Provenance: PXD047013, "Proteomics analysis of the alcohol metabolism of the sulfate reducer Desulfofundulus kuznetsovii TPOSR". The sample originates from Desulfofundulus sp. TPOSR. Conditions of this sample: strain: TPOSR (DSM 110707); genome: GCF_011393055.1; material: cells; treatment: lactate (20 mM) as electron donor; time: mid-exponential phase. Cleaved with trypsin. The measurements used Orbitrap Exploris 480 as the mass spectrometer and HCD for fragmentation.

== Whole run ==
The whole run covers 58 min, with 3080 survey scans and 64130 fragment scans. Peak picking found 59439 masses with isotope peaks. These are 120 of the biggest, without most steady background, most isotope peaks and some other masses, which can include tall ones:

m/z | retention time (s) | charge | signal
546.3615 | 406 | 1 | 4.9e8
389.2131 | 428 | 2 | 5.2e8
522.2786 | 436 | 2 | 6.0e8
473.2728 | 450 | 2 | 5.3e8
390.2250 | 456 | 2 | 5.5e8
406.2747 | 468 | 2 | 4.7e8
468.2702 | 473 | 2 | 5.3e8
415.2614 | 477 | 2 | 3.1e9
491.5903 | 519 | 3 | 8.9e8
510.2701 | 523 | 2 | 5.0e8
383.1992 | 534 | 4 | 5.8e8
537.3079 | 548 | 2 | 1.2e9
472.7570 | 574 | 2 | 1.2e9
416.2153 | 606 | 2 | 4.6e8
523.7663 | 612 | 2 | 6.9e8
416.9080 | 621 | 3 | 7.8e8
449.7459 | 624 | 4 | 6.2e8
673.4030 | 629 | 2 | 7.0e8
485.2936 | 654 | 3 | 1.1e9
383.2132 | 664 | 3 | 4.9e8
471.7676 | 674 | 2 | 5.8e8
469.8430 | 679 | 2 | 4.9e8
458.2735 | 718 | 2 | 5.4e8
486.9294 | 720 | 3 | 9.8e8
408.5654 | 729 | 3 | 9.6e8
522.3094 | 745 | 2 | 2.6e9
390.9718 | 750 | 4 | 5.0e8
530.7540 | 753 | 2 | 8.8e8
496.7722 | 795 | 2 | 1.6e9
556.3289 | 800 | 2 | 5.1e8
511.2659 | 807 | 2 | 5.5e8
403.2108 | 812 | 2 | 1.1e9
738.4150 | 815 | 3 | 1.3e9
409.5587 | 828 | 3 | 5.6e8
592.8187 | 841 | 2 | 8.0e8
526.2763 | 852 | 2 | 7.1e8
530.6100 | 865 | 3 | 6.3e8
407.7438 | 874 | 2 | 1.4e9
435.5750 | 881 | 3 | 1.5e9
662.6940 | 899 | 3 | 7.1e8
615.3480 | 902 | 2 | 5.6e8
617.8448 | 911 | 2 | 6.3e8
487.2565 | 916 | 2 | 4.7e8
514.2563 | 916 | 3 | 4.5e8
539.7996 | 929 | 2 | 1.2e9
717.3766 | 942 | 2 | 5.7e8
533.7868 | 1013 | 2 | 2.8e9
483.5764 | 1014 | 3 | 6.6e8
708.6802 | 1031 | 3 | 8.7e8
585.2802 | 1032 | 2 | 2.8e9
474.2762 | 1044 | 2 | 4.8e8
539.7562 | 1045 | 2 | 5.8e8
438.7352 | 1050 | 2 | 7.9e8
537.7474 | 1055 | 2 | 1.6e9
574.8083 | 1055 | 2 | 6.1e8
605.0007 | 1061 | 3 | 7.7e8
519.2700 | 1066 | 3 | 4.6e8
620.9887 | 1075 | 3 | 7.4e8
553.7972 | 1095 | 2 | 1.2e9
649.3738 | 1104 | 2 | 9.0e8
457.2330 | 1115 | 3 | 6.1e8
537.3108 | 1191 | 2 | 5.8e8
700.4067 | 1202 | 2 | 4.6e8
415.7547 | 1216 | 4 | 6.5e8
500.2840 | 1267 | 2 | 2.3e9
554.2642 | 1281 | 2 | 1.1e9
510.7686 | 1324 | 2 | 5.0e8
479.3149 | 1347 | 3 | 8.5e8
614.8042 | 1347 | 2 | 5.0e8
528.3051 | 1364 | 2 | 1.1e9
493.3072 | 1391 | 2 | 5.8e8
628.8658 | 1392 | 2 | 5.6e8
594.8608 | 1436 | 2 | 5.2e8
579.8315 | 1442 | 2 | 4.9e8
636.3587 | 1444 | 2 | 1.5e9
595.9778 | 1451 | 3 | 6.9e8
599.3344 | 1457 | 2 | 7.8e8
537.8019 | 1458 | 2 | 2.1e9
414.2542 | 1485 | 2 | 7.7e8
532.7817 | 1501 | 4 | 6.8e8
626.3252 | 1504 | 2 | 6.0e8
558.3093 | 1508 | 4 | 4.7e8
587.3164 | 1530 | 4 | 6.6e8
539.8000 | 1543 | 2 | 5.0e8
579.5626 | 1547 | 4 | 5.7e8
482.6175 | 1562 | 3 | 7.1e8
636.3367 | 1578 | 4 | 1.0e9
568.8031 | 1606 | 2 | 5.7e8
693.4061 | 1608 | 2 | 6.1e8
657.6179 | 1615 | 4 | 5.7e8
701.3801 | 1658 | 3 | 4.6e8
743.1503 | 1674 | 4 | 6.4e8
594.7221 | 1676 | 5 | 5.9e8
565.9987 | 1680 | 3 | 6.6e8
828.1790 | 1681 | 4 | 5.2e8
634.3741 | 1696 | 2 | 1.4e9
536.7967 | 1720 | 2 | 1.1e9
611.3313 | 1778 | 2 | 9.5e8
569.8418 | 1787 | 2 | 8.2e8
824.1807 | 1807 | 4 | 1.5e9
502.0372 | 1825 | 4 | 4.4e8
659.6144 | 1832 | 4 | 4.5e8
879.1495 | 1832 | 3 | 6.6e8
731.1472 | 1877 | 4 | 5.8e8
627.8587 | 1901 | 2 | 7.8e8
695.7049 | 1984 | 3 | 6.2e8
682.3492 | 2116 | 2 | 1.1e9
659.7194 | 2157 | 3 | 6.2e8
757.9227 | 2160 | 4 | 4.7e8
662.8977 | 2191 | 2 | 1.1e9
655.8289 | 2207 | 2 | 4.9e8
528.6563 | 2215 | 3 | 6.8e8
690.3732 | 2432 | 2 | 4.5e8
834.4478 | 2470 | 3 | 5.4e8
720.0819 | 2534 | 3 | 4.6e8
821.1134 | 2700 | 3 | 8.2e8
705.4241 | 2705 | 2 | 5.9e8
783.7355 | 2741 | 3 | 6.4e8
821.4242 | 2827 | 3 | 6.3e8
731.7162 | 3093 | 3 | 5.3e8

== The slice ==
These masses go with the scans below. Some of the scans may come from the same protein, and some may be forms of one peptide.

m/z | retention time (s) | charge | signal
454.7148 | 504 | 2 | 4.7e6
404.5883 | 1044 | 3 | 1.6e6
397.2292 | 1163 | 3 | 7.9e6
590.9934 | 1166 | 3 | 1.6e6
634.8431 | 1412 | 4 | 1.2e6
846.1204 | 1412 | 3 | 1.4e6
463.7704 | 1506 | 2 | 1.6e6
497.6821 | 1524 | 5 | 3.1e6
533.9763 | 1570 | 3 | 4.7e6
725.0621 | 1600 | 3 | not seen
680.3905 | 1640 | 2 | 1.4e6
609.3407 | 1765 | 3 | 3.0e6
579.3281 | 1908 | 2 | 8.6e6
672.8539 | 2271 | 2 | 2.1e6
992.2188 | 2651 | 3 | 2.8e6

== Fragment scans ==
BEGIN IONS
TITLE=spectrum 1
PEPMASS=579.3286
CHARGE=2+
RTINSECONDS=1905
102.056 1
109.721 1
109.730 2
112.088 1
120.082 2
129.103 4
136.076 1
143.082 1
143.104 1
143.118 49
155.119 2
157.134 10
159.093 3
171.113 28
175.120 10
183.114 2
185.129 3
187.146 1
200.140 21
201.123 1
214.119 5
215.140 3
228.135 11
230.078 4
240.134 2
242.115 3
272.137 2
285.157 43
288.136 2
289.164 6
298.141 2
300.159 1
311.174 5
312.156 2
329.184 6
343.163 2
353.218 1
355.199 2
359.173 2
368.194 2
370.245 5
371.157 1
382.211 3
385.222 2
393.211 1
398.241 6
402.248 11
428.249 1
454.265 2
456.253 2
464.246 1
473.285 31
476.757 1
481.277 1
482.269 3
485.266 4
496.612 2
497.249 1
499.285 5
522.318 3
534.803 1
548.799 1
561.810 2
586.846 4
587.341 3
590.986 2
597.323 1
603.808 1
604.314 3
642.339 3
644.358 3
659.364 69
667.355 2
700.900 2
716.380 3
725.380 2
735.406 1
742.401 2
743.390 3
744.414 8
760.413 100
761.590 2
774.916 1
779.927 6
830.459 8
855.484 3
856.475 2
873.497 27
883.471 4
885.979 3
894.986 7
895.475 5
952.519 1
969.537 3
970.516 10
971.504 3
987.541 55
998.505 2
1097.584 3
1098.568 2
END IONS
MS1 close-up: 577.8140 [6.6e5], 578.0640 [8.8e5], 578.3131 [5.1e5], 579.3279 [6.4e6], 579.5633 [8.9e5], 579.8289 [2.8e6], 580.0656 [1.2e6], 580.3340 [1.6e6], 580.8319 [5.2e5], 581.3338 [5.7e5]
Marked peaks: y1 +R = 175.120, y2 +N = 289.164, y3 +L = 402.248, y4 +A = 473.285, y5 +W = 659.364, y6 +T = 760.413, y7 +L = 873.497, y8 +N = 987.541, b2 +AV = 171.113, b3 +N = 285.157, b4 +L = 398.241, b5 +T = 499.285, y2-NH3 = 272.137, y3-NH3 = 385.222, y4-NH3 = 456.253, y5-NH3 = 642.339, y6-H2O = 742.401, y6-NH3 = 743.390, y7-H2O = 855.484, y7-NH3 = 856.475, y7-H2O++ = 428.249, y8-H2O = 969.537, y8-NH3 = 970.516, y8-H2O++ = 485.266, y9-H2O++ = 534.803, b5-H2O = 481.277, b6-H2O = 667.355, a2 = 143.118, a4 = 370.245, int(AL-CO) = 157.134, int(AL) = 185.129, int(LT-CO) = 187.146, int(NL-CO) = 200.140, int(VN) = 214.119, int(LT) = 215.140, int(NL) = 228.135, int(TW) = 288.136, int(NLT-H2O) = 311.174, int(NLT) = 329.184, int(TWA) = 359.173, Imm-R-NH3 = 112.088, Imm-W = 159.093
Peptide: AVNLTWALNR
Match confidence: very strong, 99%
Runners-up: none
From: Methylthioribose-1-phosphate isomerase (mtnA, A0A6N7INX9, Desulfofundulus thermobenzoicus)

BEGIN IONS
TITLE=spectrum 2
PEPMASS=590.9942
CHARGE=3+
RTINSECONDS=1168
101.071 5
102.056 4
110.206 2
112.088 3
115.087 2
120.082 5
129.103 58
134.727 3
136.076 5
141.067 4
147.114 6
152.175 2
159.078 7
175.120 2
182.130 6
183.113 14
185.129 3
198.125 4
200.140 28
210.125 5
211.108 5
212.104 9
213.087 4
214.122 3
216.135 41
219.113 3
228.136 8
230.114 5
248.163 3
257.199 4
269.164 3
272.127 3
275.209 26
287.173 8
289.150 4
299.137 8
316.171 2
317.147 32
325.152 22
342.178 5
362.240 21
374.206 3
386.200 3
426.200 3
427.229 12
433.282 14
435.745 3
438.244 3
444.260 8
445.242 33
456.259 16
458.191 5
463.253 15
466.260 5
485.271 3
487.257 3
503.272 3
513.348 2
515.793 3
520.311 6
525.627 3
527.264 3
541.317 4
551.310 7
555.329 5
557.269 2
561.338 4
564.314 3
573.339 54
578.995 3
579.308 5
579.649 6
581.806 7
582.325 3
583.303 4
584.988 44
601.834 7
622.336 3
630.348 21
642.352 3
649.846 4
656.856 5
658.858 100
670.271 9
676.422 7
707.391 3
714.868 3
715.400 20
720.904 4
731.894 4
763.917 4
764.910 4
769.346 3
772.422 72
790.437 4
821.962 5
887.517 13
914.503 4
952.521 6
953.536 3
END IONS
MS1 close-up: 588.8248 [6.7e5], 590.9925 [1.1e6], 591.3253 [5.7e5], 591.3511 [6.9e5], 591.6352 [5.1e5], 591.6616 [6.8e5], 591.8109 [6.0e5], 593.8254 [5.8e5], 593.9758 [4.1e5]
Marked peaks: y1 +R = 175.120, y9++ = 466.260, y10++ +V = 515.793, y11++ +A = 551.310, y12++ +T = 601.834, y13++ +G = 630.348, y14++ +G = 658.858, y15++ +L = 715.400, y16++ +N = 772.422, y17++ +V = 821.962, b2 +QV = 228.136, b3 +N = 342.178, y14-H2O++ = 649.846, y16-NH3++ = 763.917, b2-H2O = 210.125, b2-NH3 = 211.108, b3-NH3 = 325.152, a1 = 101.071, a2 = 200.140, precursor-H2O+++ = 584.988, int(GTA-H2O) = 212.104, int(GTA) = 230.114, Imm-R-NH3 = 112.088
Peptide: QVNLGGTAVGTGLNASRR
Match confidence: very strong, 99%
Runners-up: none
From: Aspartate ammonia-lyase (SAMN02745219_01262, A0A1M6ENG9, Desulfofundulus thermosubterraneus)

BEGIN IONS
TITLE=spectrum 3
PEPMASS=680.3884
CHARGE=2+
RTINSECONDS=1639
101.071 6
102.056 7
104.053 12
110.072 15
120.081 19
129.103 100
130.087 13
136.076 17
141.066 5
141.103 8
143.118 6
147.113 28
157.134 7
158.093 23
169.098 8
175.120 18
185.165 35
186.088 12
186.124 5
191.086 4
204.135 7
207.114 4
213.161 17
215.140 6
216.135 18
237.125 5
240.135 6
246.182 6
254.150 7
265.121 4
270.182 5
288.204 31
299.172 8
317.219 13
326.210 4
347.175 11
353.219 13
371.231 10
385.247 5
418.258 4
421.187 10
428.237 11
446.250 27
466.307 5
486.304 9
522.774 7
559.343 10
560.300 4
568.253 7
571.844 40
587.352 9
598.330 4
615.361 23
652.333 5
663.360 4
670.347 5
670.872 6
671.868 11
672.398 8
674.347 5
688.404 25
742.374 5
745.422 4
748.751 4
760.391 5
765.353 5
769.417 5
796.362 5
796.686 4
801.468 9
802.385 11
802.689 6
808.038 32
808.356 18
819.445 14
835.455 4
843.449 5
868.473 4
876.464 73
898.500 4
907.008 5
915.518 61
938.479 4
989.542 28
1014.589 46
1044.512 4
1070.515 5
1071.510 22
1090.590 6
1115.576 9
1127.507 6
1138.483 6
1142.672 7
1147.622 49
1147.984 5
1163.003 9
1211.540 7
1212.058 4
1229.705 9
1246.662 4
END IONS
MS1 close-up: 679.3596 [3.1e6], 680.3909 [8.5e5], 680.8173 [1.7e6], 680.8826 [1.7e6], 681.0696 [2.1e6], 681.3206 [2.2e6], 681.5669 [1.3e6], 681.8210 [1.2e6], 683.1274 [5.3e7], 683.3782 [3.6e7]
Marked peaks: y1 +R = 175.120, y4 +PIT = 486.304, y5 +T = 587.352, y6 +T = 688.404, y7 +M = 819.445, y8 +G = 876.464, y9 +L = 989.542, y10 +T = 1090.590, y11 +G = 1147.622, b2 +IV = 213.161, b3 +G = 270.182, b4 +T = 371.231, y1-NH3 = 158.093, b4-H2O = 353.219, b5-H2O = 466.307, a2 = 185.165, precursor-NH3++ = 671.868, Imm-M = 104.053
Peptide: IVGTLGMTTPITR
Match confidence: very strong, 99%
Runners-up: none
From: Methyl-accepting chemotaxis protein (MCP) signalling domain-containing protein (SAMN02745219_03527, A0A1M6MTV6, Desulfofundulus thermosubterraneus)

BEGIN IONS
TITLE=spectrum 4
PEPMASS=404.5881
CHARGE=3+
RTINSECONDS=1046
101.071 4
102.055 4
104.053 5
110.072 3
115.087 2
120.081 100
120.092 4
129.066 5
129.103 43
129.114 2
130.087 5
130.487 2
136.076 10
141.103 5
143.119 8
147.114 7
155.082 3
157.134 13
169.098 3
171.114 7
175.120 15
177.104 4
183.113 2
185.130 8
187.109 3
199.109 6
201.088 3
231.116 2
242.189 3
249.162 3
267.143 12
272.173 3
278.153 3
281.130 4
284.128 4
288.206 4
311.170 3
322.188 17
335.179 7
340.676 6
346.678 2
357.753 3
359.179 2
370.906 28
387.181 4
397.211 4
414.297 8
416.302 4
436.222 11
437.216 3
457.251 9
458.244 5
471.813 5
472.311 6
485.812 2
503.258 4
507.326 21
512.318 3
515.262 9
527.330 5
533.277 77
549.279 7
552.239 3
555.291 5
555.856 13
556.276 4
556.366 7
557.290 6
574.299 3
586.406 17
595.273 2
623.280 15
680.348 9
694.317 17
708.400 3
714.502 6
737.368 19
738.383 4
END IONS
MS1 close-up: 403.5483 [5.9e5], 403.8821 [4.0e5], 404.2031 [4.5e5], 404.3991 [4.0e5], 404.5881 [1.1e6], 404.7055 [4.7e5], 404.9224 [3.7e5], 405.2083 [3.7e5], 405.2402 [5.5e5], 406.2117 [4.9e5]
Marked peaks: y1 +R = 175.120, y2 +L = 288.206, y3 +K = 416.302, y5 +GL = 586.406, y6 +K = 714.502, y6++ = 357.753, y7++ +L = 414.297, y8++ +D = 471.813, y9++ +A = 507.326, y10++ +P = 555.856, y10+++ = 370.906, b2 +TP = 199.109, a2 = 171.114, Imm-R = 129.114, y8++ isotope = 472.311
Peptide: TPADLKGLKLR
Match confidence: very strong, 99%
Runners-up: none
From: DctP family TRAP transporter solute-binding subunit (GFC01_00345, A0A6N7IM54, Desulfofundulus thermobenzoicus)

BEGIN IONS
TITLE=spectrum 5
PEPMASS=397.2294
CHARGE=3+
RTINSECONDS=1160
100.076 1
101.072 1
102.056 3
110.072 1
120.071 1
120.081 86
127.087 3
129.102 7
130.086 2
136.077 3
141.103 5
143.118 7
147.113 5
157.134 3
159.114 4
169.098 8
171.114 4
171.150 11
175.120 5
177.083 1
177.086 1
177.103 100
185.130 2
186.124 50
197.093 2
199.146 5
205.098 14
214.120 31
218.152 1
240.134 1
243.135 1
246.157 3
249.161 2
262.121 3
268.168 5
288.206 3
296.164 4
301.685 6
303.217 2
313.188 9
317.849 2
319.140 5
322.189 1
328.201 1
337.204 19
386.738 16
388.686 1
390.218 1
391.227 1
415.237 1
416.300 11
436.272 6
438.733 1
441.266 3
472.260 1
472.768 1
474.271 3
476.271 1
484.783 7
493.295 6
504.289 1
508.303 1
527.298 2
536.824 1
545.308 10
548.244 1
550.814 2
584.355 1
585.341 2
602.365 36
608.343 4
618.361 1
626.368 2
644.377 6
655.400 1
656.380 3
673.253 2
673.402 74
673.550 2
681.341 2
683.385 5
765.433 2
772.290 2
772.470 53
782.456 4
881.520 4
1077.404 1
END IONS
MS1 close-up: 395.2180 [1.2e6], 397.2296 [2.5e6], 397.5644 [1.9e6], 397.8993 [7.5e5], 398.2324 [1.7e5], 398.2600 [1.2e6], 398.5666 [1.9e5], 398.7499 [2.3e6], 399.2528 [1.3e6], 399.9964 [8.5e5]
Marked peaks: y1 +K = 147.113, y2 +R = 303.217, y3 +I = 416.300, y5 +GE = 602.365, y5++ = 301.685, y6 +A = 673.402, y6++ = 337.204, y7 +V = 772.470, y7++ = 386.738, y8++ +V = 436.272, y9++ +N = 493.295, b2 +GF = 205.098, b3 +N = 319.140, y1-H2O = 129.102, y1-NH3 = 130.086, y5-H2O = 584.355, y5-NH3 = 585.341, y6-NH3 = 656.380, y6-H2O++ = 328.201, y9-NH3++ = 484.783, a2 = 177.103, precursor-H2O+++ = 391.227, int(VA-CO) = 143.118, int(VA) = 171.114, int(VV-CO) = 171.150, int(NV-CO) = 186.124, int(VV) = 199.146, int(NV) = 214.120, int(EI) = 243.135, int(FN) = 262.121, int(NVV) = 313.188, Imm-E = 102.056, Imm-F = 120.081
Peptide: GFNVVAGEIRK
Match confidence: very strong, 99%
Runners-up: none
From: Methyl-accepting chemotaxis protein (MCP) signalling domain-containing protein (SAMN02745219_03527, A0A1M6MTV6, Desulfofundulus thermosubterraneus)

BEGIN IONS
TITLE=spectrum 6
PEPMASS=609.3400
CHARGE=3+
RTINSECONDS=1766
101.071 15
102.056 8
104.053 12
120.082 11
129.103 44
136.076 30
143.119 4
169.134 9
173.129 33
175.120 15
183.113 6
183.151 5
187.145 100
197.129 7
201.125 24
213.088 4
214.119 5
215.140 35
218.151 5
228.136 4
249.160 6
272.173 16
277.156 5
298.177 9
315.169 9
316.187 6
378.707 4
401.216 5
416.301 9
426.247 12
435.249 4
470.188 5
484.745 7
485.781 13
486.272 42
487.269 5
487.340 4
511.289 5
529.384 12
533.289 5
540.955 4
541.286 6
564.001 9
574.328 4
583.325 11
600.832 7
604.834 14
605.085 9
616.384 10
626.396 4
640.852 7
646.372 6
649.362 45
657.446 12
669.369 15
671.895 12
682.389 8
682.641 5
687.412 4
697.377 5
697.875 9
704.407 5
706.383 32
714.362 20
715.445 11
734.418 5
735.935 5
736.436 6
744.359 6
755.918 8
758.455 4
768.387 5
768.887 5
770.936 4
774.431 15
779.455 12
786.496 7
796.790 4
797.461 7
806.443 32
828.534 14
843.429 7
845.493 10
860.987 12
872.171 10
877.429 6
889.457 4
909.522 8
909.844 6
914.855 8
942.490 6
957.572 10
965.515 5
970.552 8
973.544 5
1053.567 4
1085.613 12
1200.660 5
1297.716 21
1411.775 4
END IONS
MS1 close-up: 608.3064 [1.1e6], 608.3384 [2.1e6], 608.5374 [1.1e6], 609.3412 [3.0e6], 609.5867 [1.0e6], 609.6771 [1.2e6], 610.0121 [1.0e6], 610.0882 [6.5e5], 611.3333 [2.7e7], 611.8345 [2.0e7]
Marked peaks: y2 +KA = 218.151, y4 +RL = 487.340, y5 +E = 616.384, y6 +V = 715.445, y7 +L = 828.534, y8 +E = 957.572, y10 +DQ = 1200.660, y10++ = 600.832, y11 +P = 1297.716, y11++ = 649.362, y12 +N = 1411.775, y12++ = 706.383, y13++ +V = 755.918, y14++ +T = 806.443, b2 +TL = 215.140, b3 +T = 316.187, y2-NH3 = 201.125, y11-NH3++ = 640.852, y12-H2O++ = 697.377, y12-NH3++ = 697.875, b2-H2O = 197.129, b3-H2O = 298.177, b5-H2O = 511.289, a2 = 187.145, int(TVN) = 315.169, int(PDQE) = 470.188, Imm-Q = 101.071, Imm-E = 102.056
Peptide: TLTVNPDQELVERLKA
Match confidence: very strong, 99%
Runners-up: none
From: Rqc2 homolog RqcH (rqcH, A0A1M6BR34, Desulfofundulus thermosubterraneus)

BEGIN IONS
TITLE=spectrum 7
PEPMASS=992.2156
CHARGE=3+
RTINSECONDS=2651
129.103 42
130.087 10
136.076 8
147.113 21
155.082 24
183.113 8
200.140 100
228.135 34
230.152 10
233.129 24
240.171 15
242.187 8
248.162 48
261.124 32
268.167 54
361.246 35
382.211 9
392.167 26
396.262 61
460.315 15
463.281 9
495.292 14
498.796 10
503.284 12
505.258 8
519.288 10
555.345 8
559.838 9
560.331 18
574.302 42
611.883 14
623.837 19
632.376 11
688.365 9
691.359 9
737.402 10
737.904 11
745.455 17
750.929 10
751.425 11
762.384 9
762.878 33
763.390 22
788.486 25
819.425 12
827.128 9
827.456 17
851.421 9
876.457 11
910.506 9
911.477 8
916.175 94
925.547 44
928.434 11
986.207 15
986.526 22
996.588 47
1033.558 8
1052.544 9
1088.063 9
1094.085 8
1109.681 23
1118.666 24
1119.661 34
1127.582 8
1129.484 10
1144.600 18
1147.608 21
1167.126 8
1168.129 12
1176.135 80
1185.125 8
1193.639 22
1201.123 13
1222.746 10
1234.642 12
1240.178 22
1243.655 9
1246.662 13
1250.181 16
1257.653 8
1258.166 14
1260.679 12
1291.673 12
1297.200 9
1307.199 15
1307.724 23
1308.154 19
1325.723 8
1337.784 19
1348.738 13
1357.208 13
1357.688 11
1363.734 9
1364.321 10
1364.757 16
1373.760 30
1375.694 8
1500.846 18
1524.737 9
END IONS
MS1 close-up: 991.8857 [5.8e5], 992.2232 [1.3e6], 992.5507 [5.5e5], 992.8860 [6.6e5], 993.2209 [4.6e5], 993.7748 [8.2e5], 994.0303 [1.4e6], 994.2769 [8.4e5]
Marked peaks: y1 +K = 147.113, y2 +T = 248.162, y3 +I = 361.246, y4 +V = 460.315, y7 +NTL = 788.486, y8 +H = 925.547, y8++ = 463.281, y9 +A = 996.588, y9++ = 498.796, y10 +L = 1109.681, y10++ = 555.345, y11 +L = 1222.746, y11++ = 611.883, y12 +D = 1337.784, y24++ = 1297.200, y25++ +G = 1325.723, b2 +NI = 228.135, b4 +PG = 382.211, b5 +I = 495.292, b16++ = 819.425, b21++ = 1094.085, b24++ +NTL = 1258.166, y1-H2O = 129.103, y1-NH3 = 130.087, y2-H2O = 230.152, a2 = 200.140, precursor-H2O+++ = 986.207, precursor-NH3+++ = 986.526, int(IPG) = 268.167, int(PGIK) = 396.262
Peptide: NIPGIKPM[Oxidation]SADGLNVNDLLAHNTLVITK
Match confidence: moderate, 70%
Runners-up: none

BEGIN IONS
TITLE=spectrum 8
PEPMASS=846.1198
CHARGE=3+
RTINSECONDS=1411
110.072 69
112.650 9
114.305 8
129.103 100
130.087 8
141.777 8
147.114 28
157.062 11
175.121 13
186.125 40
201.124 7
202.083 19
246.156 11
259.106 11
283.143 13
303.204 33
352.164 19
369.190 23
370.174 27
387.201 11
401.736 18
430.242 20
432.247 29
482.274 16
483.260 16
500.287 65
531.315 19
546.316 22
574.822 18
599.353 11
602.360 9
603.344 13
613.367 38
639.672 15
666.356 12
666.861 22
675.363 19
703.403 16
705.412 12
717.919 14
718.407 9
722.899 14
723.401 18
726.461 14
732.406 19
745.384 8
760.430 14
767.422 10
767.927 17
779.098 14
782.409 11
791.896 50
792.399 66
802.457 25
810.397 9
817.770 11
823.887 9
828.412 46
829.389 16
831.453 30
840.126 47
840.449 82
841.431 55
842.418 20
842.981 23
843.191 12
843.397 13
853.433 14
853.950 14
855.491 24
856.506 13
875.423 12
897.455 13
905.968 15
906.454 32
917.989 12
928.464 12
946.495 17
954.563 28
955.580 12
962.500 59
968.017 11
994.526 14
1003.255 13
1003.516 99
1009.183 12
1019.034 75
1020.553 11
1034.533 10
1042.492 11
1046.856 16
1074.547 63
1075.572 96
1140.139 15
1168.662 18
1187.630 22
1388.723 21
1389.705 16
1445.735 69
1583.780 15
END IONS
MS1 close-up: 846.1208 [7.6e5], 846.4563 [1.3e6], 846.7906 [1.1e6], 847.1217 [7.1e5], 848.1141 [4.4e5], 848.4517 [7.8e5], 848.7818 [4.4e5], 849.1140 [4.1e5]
Marked peaks: y1 +K = 147.114, y3 +GV = 303.204, y4 +E = 432.247, y5 +V = 531.315, y6 +A = 602.360, y7 +T = 703.403, y8 +Q = 831.453, y9 +D = 946.495, y10 +G = 1003.516, y11 +A = 1074.547, y12 +L = 1187.630, y14++ +GS = 666.356, y15 +G = 1388.723, y16 +G = 1445.735, y17++ +H = 791.896, y18++ +V = 841.431, y19++ +E = 905.968, y20++ +I = 962.500, y21++ +I = 1019.034, y22++ +L = 1075.572, y24+++ +GK = 779.098, b2 +SN = 202.083, b3 +G = 259.106, b4 +K = 387.201, b5 +L = 500.287, b6 +I = 613.367, b7 +I = 726.461, b8 +E = 855.491, b9 +V = 954.563, b10++ +H = 546.316, b11++ +G = 574.822, b12++ +G = 603.344, b14++ +GS = 675.363, b16++ +LA = 767.422, b18++ +GD = 853.433, b20++ +QT = 968.017, y1-H2O = 129.103, y1-NH3 = 130.087, y9-H2O = 928.464, b4-H2O = 369.190, b4-NH3 = 370.174, b5-H2O = 482.274, b5-NH3 = 483.260, b14-NH3++ = 666.861, b15-H2O++ = 722.899, b15-NH3++ = 723.401, b21-H2O++ = 994.526, precursor-H2O+++ = 840.126, precursor-NH3+++ = 840.449, int(GK) = 186.125, int(SL) = 201.124, Imm-H = 110.072, b16++ isotope = 767.927, y17++ isotope = 792.399
Peptide: SNGKLIIEVHGGGSLAGDQTAVEGVK
Match confidence: very strong, 99%
Runners-up: none
From: DctP family TRAP transporter solute-binding subunit (GFC01_00345, A0A6N7IM54, Desulfofundulus thermobenzoicus)

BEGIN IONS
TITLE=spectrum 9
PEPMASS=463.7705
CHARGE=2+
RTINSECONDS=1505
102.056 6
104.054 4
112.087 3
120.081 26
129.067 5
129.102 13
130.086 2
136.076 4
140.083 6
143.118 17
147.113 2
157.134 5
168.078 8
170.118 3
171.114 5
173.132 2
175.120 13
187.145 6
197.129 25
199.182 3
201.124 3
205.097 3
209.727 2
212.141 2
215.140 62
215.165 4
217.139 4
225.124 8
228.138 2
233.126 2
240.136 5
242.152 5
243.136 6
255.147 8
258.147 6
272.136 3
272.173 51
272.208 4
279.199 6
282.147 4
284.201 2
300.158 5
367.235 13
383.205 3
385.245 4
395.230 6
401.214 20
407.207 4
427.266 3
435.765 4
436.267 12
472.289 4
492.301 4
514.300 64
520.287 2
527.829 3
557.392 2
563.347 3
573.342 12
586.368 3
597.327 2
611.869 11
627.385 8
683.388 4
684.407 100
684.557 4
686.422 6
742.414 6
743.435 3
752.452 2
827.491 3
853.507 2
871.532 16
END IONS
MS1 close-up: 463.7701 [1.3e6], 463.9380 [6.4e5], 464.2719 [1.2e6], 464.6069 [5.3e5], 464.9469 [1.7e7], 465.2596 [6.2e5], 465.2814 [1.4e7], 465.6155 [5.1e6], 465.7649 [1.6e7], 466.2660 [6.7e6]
Marked peaks: y1 +R = 175.120, y2 +P = 272.173, y3 +E = 401.214, y4 +L = 514.300, y5 +L = 627.385, y6 +G = 684.407, b2 +EI = 243.136, b3 +G = 300.158, y2-NH3 = 255.147, y3-H2O = 383.205, b2-H2O = 225.124, b3-H2O = 282.147, b4-H2O = 395.230, a1 = 102.056, a2 = 215.140, int(IG-CO) = 143.118, int(IG) = 171.114, Imm-R-NH3 = 112.087
Peptide: EIGLLEPR
Match confidence: very strong, 99%
Runners-up: none
From: Aspartate ammonia-lyase (SAMN02745219_01262, A0A1M6ENG9, Desulfofundulus thermosubterraneus)

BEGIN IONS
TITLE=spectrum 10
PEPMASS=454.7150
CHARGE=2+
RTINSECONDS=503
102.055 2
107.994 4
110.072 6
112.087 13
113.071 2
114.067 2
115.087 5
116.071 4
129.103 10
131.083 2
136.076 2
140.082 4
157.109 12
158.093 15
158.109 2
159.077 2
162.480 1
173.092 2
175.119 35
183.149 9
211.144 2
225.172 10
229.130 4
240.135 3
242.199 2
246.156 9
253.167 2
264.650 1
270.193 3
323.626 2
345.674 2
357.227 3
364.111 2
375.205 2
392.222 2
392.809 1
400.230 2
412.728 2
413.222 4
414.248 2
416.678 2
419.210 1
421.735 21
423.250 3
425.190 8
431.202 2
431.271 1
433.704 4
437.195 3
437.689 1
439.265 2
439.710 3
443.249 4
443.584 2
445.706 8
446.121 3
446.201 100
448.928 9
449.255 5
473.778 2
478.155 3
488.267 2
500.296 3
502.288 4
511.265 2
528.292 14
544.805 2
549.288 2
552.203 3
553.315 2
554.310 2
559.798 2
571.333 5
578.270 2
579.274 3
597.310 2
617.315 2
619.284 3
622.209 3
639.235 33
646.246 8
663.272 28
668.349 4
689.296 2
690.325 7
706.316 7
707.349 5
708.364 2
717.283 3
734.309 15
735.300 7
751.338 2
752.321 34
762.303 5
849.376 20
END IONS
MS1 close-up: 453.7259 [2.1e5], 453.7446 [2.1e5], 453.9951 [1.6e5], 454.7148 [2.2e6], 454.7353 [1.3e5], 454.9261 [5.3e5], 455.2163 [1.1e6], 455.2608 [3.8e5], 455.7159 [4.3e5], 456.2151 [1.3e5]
Marked peaks: none made
Peptide: none found

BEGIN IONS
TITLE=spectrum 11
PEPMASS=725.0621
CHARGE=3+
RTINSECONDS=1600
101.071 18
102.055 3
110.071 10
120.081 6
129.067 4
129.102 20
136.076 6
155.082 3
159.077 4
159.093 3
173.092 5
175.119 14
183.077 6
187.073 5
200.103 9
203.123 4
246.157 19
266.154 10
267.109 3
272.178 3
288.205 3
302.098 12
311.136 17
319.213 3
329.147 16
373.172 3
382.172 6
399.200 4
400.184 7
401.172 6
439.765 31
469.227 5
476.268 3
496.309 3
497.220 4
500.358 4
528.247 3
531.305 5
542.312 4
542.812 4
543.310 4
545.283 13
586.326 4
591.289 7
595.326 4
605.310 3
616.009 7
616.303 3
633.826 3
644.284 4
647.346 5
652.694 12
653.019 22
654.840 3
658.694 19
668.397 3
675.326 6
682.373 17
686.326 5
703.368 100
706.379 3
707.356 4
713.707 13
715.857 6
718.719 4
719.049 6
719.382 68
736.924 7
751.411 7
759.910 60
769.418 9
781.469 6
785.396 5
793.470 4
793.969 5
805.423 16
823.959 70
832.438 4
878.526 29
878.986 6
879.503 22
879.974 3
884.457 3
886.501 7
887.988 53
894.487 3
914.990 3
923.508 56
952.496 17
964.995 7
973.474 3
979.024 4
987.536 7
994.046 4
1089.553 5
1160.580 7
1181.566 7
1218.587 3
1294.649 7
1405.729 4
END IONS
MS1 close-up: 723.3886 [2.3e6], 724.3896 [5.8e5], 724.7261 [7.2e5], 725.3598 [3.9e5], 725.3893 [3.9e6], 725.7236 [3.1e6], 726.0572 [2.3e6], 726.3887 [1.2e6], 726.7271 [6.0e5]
Marked peaks: y1 +R = 175.119, y2 +I = 288.205, y4 +VL = 500.358, y5++ +H = 319.213, y7 +GS = 781.469, y8 +P = 878.526, y8++ = 439.765, y9++ +I = 496.309, y12++ +TKD = 668.397, y13++ +H = 736.924, y14++ +L = 793.470, y15++ +W = 886.501, b2 +GE = 187.073, b3 +D = 302.098, b4 +V = 401.172, b10 = 1181.566, b10++ = 591.289, b11 +I = 1294.649, b13-H2O++ = 715.857, a2 = 159.077, a4 = 373.172, precursor-H2O+++ = 718.719, precursor-NH3+++ = 719.049, Imm-E = 102.055, Imm-H = 110.071, Imm-W = 159.093, precursor-NH3+++ isotope = 719.382, y14++ isotope = 793.969
Peptide: GEDVWLHTKDIPGSHVLIR picked at isotope +1
Match confidence: very strong, 99%
Runners-up: none
From: Rqc2 homolog RqcH (rqcH, A0A1M6BR34, Desulfofundulus thermosubterraneus)

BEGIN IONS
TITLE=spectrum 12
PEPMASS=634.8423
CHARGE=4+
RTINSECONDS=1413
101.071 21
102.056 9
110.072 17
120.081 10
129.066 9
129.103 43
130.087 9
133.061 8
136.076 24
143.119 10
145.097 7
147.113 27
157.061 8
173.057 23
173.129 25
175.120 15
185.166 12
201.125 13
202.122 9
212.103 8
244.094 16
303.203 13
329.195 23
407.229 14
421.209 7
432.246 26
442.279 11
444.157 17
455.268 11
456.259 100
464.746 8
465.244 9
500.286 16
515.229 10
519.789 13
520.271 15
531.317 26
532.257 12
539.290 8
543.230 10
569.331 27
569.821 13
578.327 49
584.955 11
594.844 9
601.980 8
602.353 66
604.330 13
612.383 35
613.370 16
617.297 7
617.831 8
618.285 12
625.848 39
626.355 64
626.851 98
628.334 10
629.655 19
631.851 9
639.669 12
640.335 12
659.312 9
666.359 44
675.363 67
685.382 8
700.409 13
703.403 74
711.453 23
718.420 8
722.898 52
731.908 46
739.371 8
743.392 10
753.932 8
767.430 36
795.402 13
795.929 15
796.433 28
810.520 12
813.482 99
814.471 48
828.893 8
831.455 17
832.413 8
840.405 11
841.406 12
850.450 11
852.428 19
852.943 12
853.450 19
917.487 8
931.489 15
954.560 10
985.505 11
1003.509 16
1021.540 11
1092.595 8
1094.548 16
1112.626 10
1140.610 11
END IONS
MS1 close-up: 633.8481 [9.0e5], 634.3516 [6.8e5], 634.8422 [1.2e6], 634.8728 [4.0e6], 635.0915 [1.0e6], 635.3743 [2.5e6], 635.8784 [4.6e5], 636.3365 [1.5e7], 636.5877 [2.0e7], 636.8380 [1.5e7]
The same neutral mass as scan 8, in a different charge state and at about the same time. The peaks in common include scan 8's y1, y3, y4, y5, y6, y7, y8 and y10.
Marked peaks: y1 +K = 147.113, y3 +GV = 303.203, y4 +E = 432.246, y5 +V = 531.317, y6 +A = 602.353, y7 +T = 703.403, y8 +Q = 831.455, y10 +GD = 1003.509, b5 = 500.286, b6 +I = 613.370, b9 +IEV = 954.560, b13++ = 631.851, b14++ +S = 675.363, b15++ +L = 731.908, b16++ +A = 767.430, b17++ +G = 795.929, b18++ +D = 853.450, b19++ +Q = 917.487, y1-H2O = 129.103, y1-NH3 = 130.087, y7-H2O = 685.382, y8-H2O++ = 407.229, y9-H2O++ = 464.746, y10-H2O = 985.505, b14-H2O++ = 666.359, b15-H2O++ = 722.898, int(AGD) = 244.094, Imm-Q = 101.071, Imm-E = 102.056, Imm-H = 110.072, y9-H2O++ isotope = 465.244, b17++ isotope = 796.433
Peptide: SNGKLIIEVHGGGSLAGDQTAVEGVK
Match confidence: very strong, 99%
Runners-up: none
From: DctP family TRAP transporter solute-binding subunit (GFC01_00345, A0A6N7IM54, Desulfofundulus thermobenzoicus)

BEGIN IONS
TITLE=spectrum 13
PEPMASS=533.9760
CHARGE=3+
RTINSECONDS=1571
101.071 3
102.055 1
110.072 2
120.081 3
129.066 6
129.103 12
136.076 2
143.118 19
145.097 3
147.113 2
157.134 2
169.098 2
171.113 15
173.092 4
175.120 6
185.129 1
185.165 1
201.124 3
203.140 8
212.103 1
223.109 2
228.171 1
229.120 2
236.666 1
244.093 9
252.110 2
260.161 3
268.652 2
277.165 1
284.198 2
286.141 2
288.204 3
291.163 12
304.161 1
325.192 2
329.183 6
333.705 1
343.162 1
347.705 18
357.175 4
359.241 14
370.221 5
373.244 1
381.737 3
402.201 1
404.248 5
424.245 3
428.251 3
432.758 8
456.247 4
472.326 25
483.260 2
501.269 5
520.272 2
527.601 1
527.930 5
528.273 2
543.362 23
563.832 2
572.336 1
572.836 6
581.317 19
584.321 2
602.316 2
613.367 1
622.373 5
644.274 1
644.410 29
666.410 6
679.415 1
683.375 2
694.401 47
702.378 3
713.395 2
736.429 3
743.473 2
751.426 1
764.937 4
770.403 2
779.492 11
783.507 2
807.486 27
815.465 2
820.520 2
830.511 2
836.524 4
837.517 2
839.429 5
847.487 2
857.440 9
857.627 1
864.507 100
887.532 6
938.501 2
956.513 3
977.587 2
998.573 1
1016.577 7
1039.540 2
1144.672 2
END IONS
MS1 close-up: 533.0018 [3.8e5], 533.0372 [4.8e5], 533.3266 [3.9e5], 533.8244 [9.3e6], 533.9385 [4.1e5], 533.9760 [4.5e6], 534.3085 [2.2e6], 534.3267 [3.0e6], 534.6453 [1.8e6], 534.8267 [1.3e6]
Marked peaks: y1 +R = 175.120, y2 +L = 288.204, y3 +A = 359.241, y4 +L = 472.326, y4++ = 236.666, y5 +A = 543.362, y6 +T = 644.410, y7 +V = 743.473, y8 +S = 830.511, y9 +G = 887.532, y10 +E = 1016.577, y11 +K = 1144.672, y11++ = 572.836, y12++ +V = 622.373, y14++ +DI = 736.429, y15++ +G = 764.937, b2 +AG = 129.066, b3 +D = 244.093, b4 +I = 357.175, b5 +V = 456.247, b8 +KEG = 770.403, b9 +S = 857.440, b10 +V = 956.513, y10-H2O = 998.573, y11-H2O++ = 563.832, y12-H2O++ = 613.367, b9-H2O = 839.429, b10-H2O = 938.501, b11-H2O = 1039.540, b11-H2O++ = 520.272, a2 = 101.071, a4 = 329.183, a5 = 428.251, int(GDI) = 286.141, int(KEGS) = 402.201, Imm-E = 102.055
Peptide: AGDIVKEGSVTALALR
Match confidence: very strong, 99%
Runners-up: none
From: Methyl-accepting chemotaxis protein (MCP) signalling domain-containing protein (SAMN02745219_03527, A0A1M6MTV6, Desulfofundulus thermosubterraneus)

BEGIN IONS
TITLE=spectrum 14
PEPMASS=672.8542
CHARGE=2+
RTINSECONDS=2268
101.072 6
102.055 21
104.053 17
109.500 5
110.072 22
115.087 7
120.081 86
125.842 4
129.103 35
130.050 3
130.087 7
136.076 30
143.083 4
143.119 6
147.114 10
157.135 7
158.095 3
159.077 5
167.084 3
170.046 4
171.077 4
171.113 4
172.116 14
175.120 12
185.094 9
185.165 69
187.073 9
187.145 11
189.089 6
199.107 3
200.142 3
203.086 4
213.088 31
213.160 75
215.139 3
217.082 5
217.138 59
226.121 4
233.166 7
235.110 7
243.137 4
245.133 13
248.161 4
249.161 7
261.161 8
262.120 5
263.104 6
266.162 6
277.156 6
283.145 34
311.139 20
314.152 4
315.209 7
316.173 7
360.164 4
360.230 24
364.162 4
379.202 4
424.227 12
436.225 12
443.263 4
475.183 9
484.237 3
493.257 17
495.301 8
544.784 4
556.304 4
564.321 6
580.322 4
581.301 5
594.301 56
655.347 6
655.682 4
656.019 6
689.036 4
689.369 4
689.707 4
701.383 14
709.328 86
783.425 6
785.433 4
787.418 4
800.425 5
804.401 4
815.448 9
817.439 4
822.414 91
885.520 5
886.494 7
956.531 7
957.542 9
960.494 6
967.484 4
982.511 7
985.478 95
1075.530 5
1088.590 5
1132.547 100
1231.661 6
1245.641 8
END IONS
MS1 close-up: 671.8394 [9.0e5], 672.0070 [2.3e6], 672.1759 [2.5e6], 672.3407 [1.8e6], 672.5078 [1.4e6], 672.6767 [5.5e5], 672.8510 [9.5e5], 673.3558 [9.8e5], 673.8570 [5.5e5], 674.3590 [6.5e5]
Marked peaks: y1 +R = 175.120, y5 = 493.257, y6 +T = 594.301, y7 +D = 709.328, y8 +L = 822.414, y9 +Y = 985.478, y10 +F = 1132.547, y11 +L = 1245.641, b2 +VL = 213.160, b3 +F = 360.230, y1-NH3 = 158.095, y8-H2O = 804.401, y9-H2O++ = 484.237, a2 = 185.165, int(TG) = 159.077, int(DT-CO) = 189.089, int(DT) = 217.082, int(LF-CO) = 233.166, int(YL-CO) = 249.161, int(LF) = 261.161, int(GGF) = 262.120, int(YL) = 277.156, int(FY-CO) = 283.145, int(FY) = 311.139, int(LFY) = 424.227, Imm-F = 120.081, Imm-Y = 136.076
Peptide: VLFYLDTGGGFR
Match confidence: very strong, 99%
Runners-up: none
From: DctP family TRAP transporter solute-binding subunit (GFC01_00345, A0A6N7IM54, Desulfofundulus thermobenzoicus)

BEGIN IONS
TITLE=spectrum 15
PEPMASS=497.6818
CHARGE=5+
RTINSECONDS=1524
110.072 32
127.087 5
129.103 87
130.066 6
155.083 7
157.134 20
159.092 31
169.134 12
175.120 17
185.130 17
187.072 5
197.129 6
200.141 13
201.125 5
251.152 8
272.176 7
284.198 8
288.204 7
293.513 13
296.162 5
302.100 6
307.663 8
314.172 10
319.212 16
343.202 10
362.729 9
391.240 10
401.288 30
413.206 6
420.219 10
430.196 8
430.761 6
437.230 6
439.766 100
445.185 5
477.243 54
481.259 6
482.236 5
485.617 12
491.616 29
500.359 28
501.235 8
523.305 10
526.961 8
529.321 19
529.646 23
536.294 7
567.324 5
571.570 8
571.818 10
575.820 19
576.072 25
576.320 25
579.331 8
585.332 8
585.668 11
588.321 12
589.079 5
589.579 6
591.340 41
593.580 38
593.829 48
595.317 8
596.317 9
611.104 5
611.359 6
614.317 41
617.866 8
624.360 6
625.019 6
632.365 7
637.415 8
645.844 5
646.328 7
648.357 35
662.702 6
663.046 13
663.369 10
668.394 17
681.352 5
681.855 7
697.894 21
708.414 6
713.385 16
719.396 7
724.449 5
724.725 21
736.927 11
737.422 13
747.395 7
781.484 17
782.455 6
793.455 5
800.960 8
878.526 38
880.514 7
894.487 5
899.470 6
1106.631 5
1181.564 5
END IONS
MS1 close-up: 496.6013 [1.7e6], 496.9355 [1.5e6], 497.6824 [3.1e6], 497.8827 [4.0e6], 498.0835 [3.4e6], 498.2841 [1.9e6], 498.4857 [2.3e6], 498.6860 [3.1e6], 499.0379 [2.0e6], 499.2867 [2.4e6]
Marked peaks: y1 +R = 175.120, y2 +I = 288.204, y3 +L = 401.288, y4 +V = 500.359, y5 +H = 637.415, y5++ = 319.212, y6 +S = 724.449, y6++ = 362.729, y7++ +G = 391.240, y8 +P = 878.526, y8++ = 439.766, y8+++ = 293.513, y10 +DI = 1106.631, y11++ +K = 617.866, y12++ +T = 668.394, y13++ +H = 736.927, y13+++ = 491.616, y15+++ +WL = 591.340, y16+++ +V = 624.360, y17+++ +D = 662.702, y19+++ +GE = 724.725, b2 +LA = 185.130, b6 = 614.317, b6++ = 307.663, b7 +V = 713.385, b8 +W = 899.470, b13++ = 747.395, b14+++ +I = 536.294, y8-H2O++ = 430.761, a2 = 157.134, int(PG-CO) = 127.087, int(PG) = 155.083, int(GE) = 187.072, int(AK) = 200.141, int(LH) = 251.152, int(GED) = 302.100, int(KGED) = 430.196, int(WLH) = 437.230, int(HTKD) = 482.236, Imm-H = 110.072, Imm-W = 159.092, y13++ isotope = 737.422
Peptide: LAKGEDVWLHTKDIPGSHVLIR
Match confidence: very strong, 99%
Runners-up: none
From: Rqc2 homolog RqcH (rqcH, A0A1M6BR34, Desulfofundulus thermosubterraneus)

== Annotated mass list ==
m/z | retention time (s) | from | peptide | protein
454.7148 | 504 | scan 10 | unknown | -
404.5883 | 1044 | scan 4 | TPADLKGLKLR | DctP family TRAP transporter solute-binding subunit (A0A6N7IM54)
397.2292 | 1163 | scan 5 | GFNVVAGEIRK | Methyl-accepting chemotaxis protein (MCP) signalling domain-containing protein (A0A1M6MTV6)
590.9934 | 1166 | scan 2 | QVNLGGTAVGTGLNASRR | Aspartate ammonia-lyase (A0A1M6ENG9)
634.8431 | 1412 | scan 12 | SNGKLIIEVHGGGSLAGDQTAVEGVK | DctP family TRAP transporter solute-binding subunit (A0A6N7IM54)
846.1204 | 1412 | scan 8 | SNGKLIIEVHGGGSLAGDQTAVEGVK | DctP family TRAP transporter solute-binding subunit (A0A6N7IM54)
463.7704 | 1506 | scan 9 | EIGLLEPR | Aspartate ammonia-lyase (A0A1M6ENG9)
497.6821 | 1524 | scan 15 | LAKGEDVWLHTKDIPGSHVLIR | rqcH
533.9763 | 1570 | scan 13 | AGDIVKEGSVTALALR | Methyl-accepting chemotaxis protein (MCP) signalling domain-containing protein (A0A1M6MTV6)
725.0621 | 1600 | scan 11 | GEDVWLHTKDIPGSHVLIR picked at isotope +1 | rqcH
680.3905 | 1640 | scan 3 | IVGTLGMTTPITR | Methyl-accepting chemotaxis protein (MCP) signalling domain-containing protein (A0A1M6MTV6)
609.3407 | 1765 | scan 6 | TLTVNPDQELVERLKA | rqcH
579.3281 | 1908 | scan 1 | AVNLTWALNR | mtnA
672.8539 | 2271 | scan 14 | VLFYLDTGGGFR | DctP family TRAP transporter solute-binding subunit (A0A6N7IM54)
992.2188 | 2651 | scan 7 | NIPGIKPM[Oxidation]SADGLNVNDLLAHNTLVITK (uncertain) | -

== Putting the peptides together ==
- Scans 2 and 9: 2 peptides of Aspartate ammonia-lyase (SAMN02745219_01262, A0A1M6ENG9, Desulfofundulus thermosubterraneus). These scans cover residues 71-78 and 233-250 of its 490 residues.
- Scans 3, 5 and 13: 3 peptides of Methyl-accepting chemotaxis protein (MCP) signalling domain-containing protein (SAMN02745219_03527, A0A1M6MTV6, Desulfofundulus thermosubterraneus). These scans cover residues 90-105, 138-150 and 237-247 of its 317 residues.
- Scans 4, 8, 12 and 14: 3 peptides of DctP family TRAP transporter solute-binding subunit (GFC01_00345, A0A6N7IM54, Desulfofundulus thermobenzoicus). These scans cover residues 88-113, 173-184 and 195-205 of its 364 residues.
- Scans 6, 11 and 15: 3 peptides of Rqc2 homolog RqcH (rqcH, A0A1M6BR34, Desulfofundulus thermosubterraneus). These scans cover residues 491-512 and 570-585 of its 585 residues.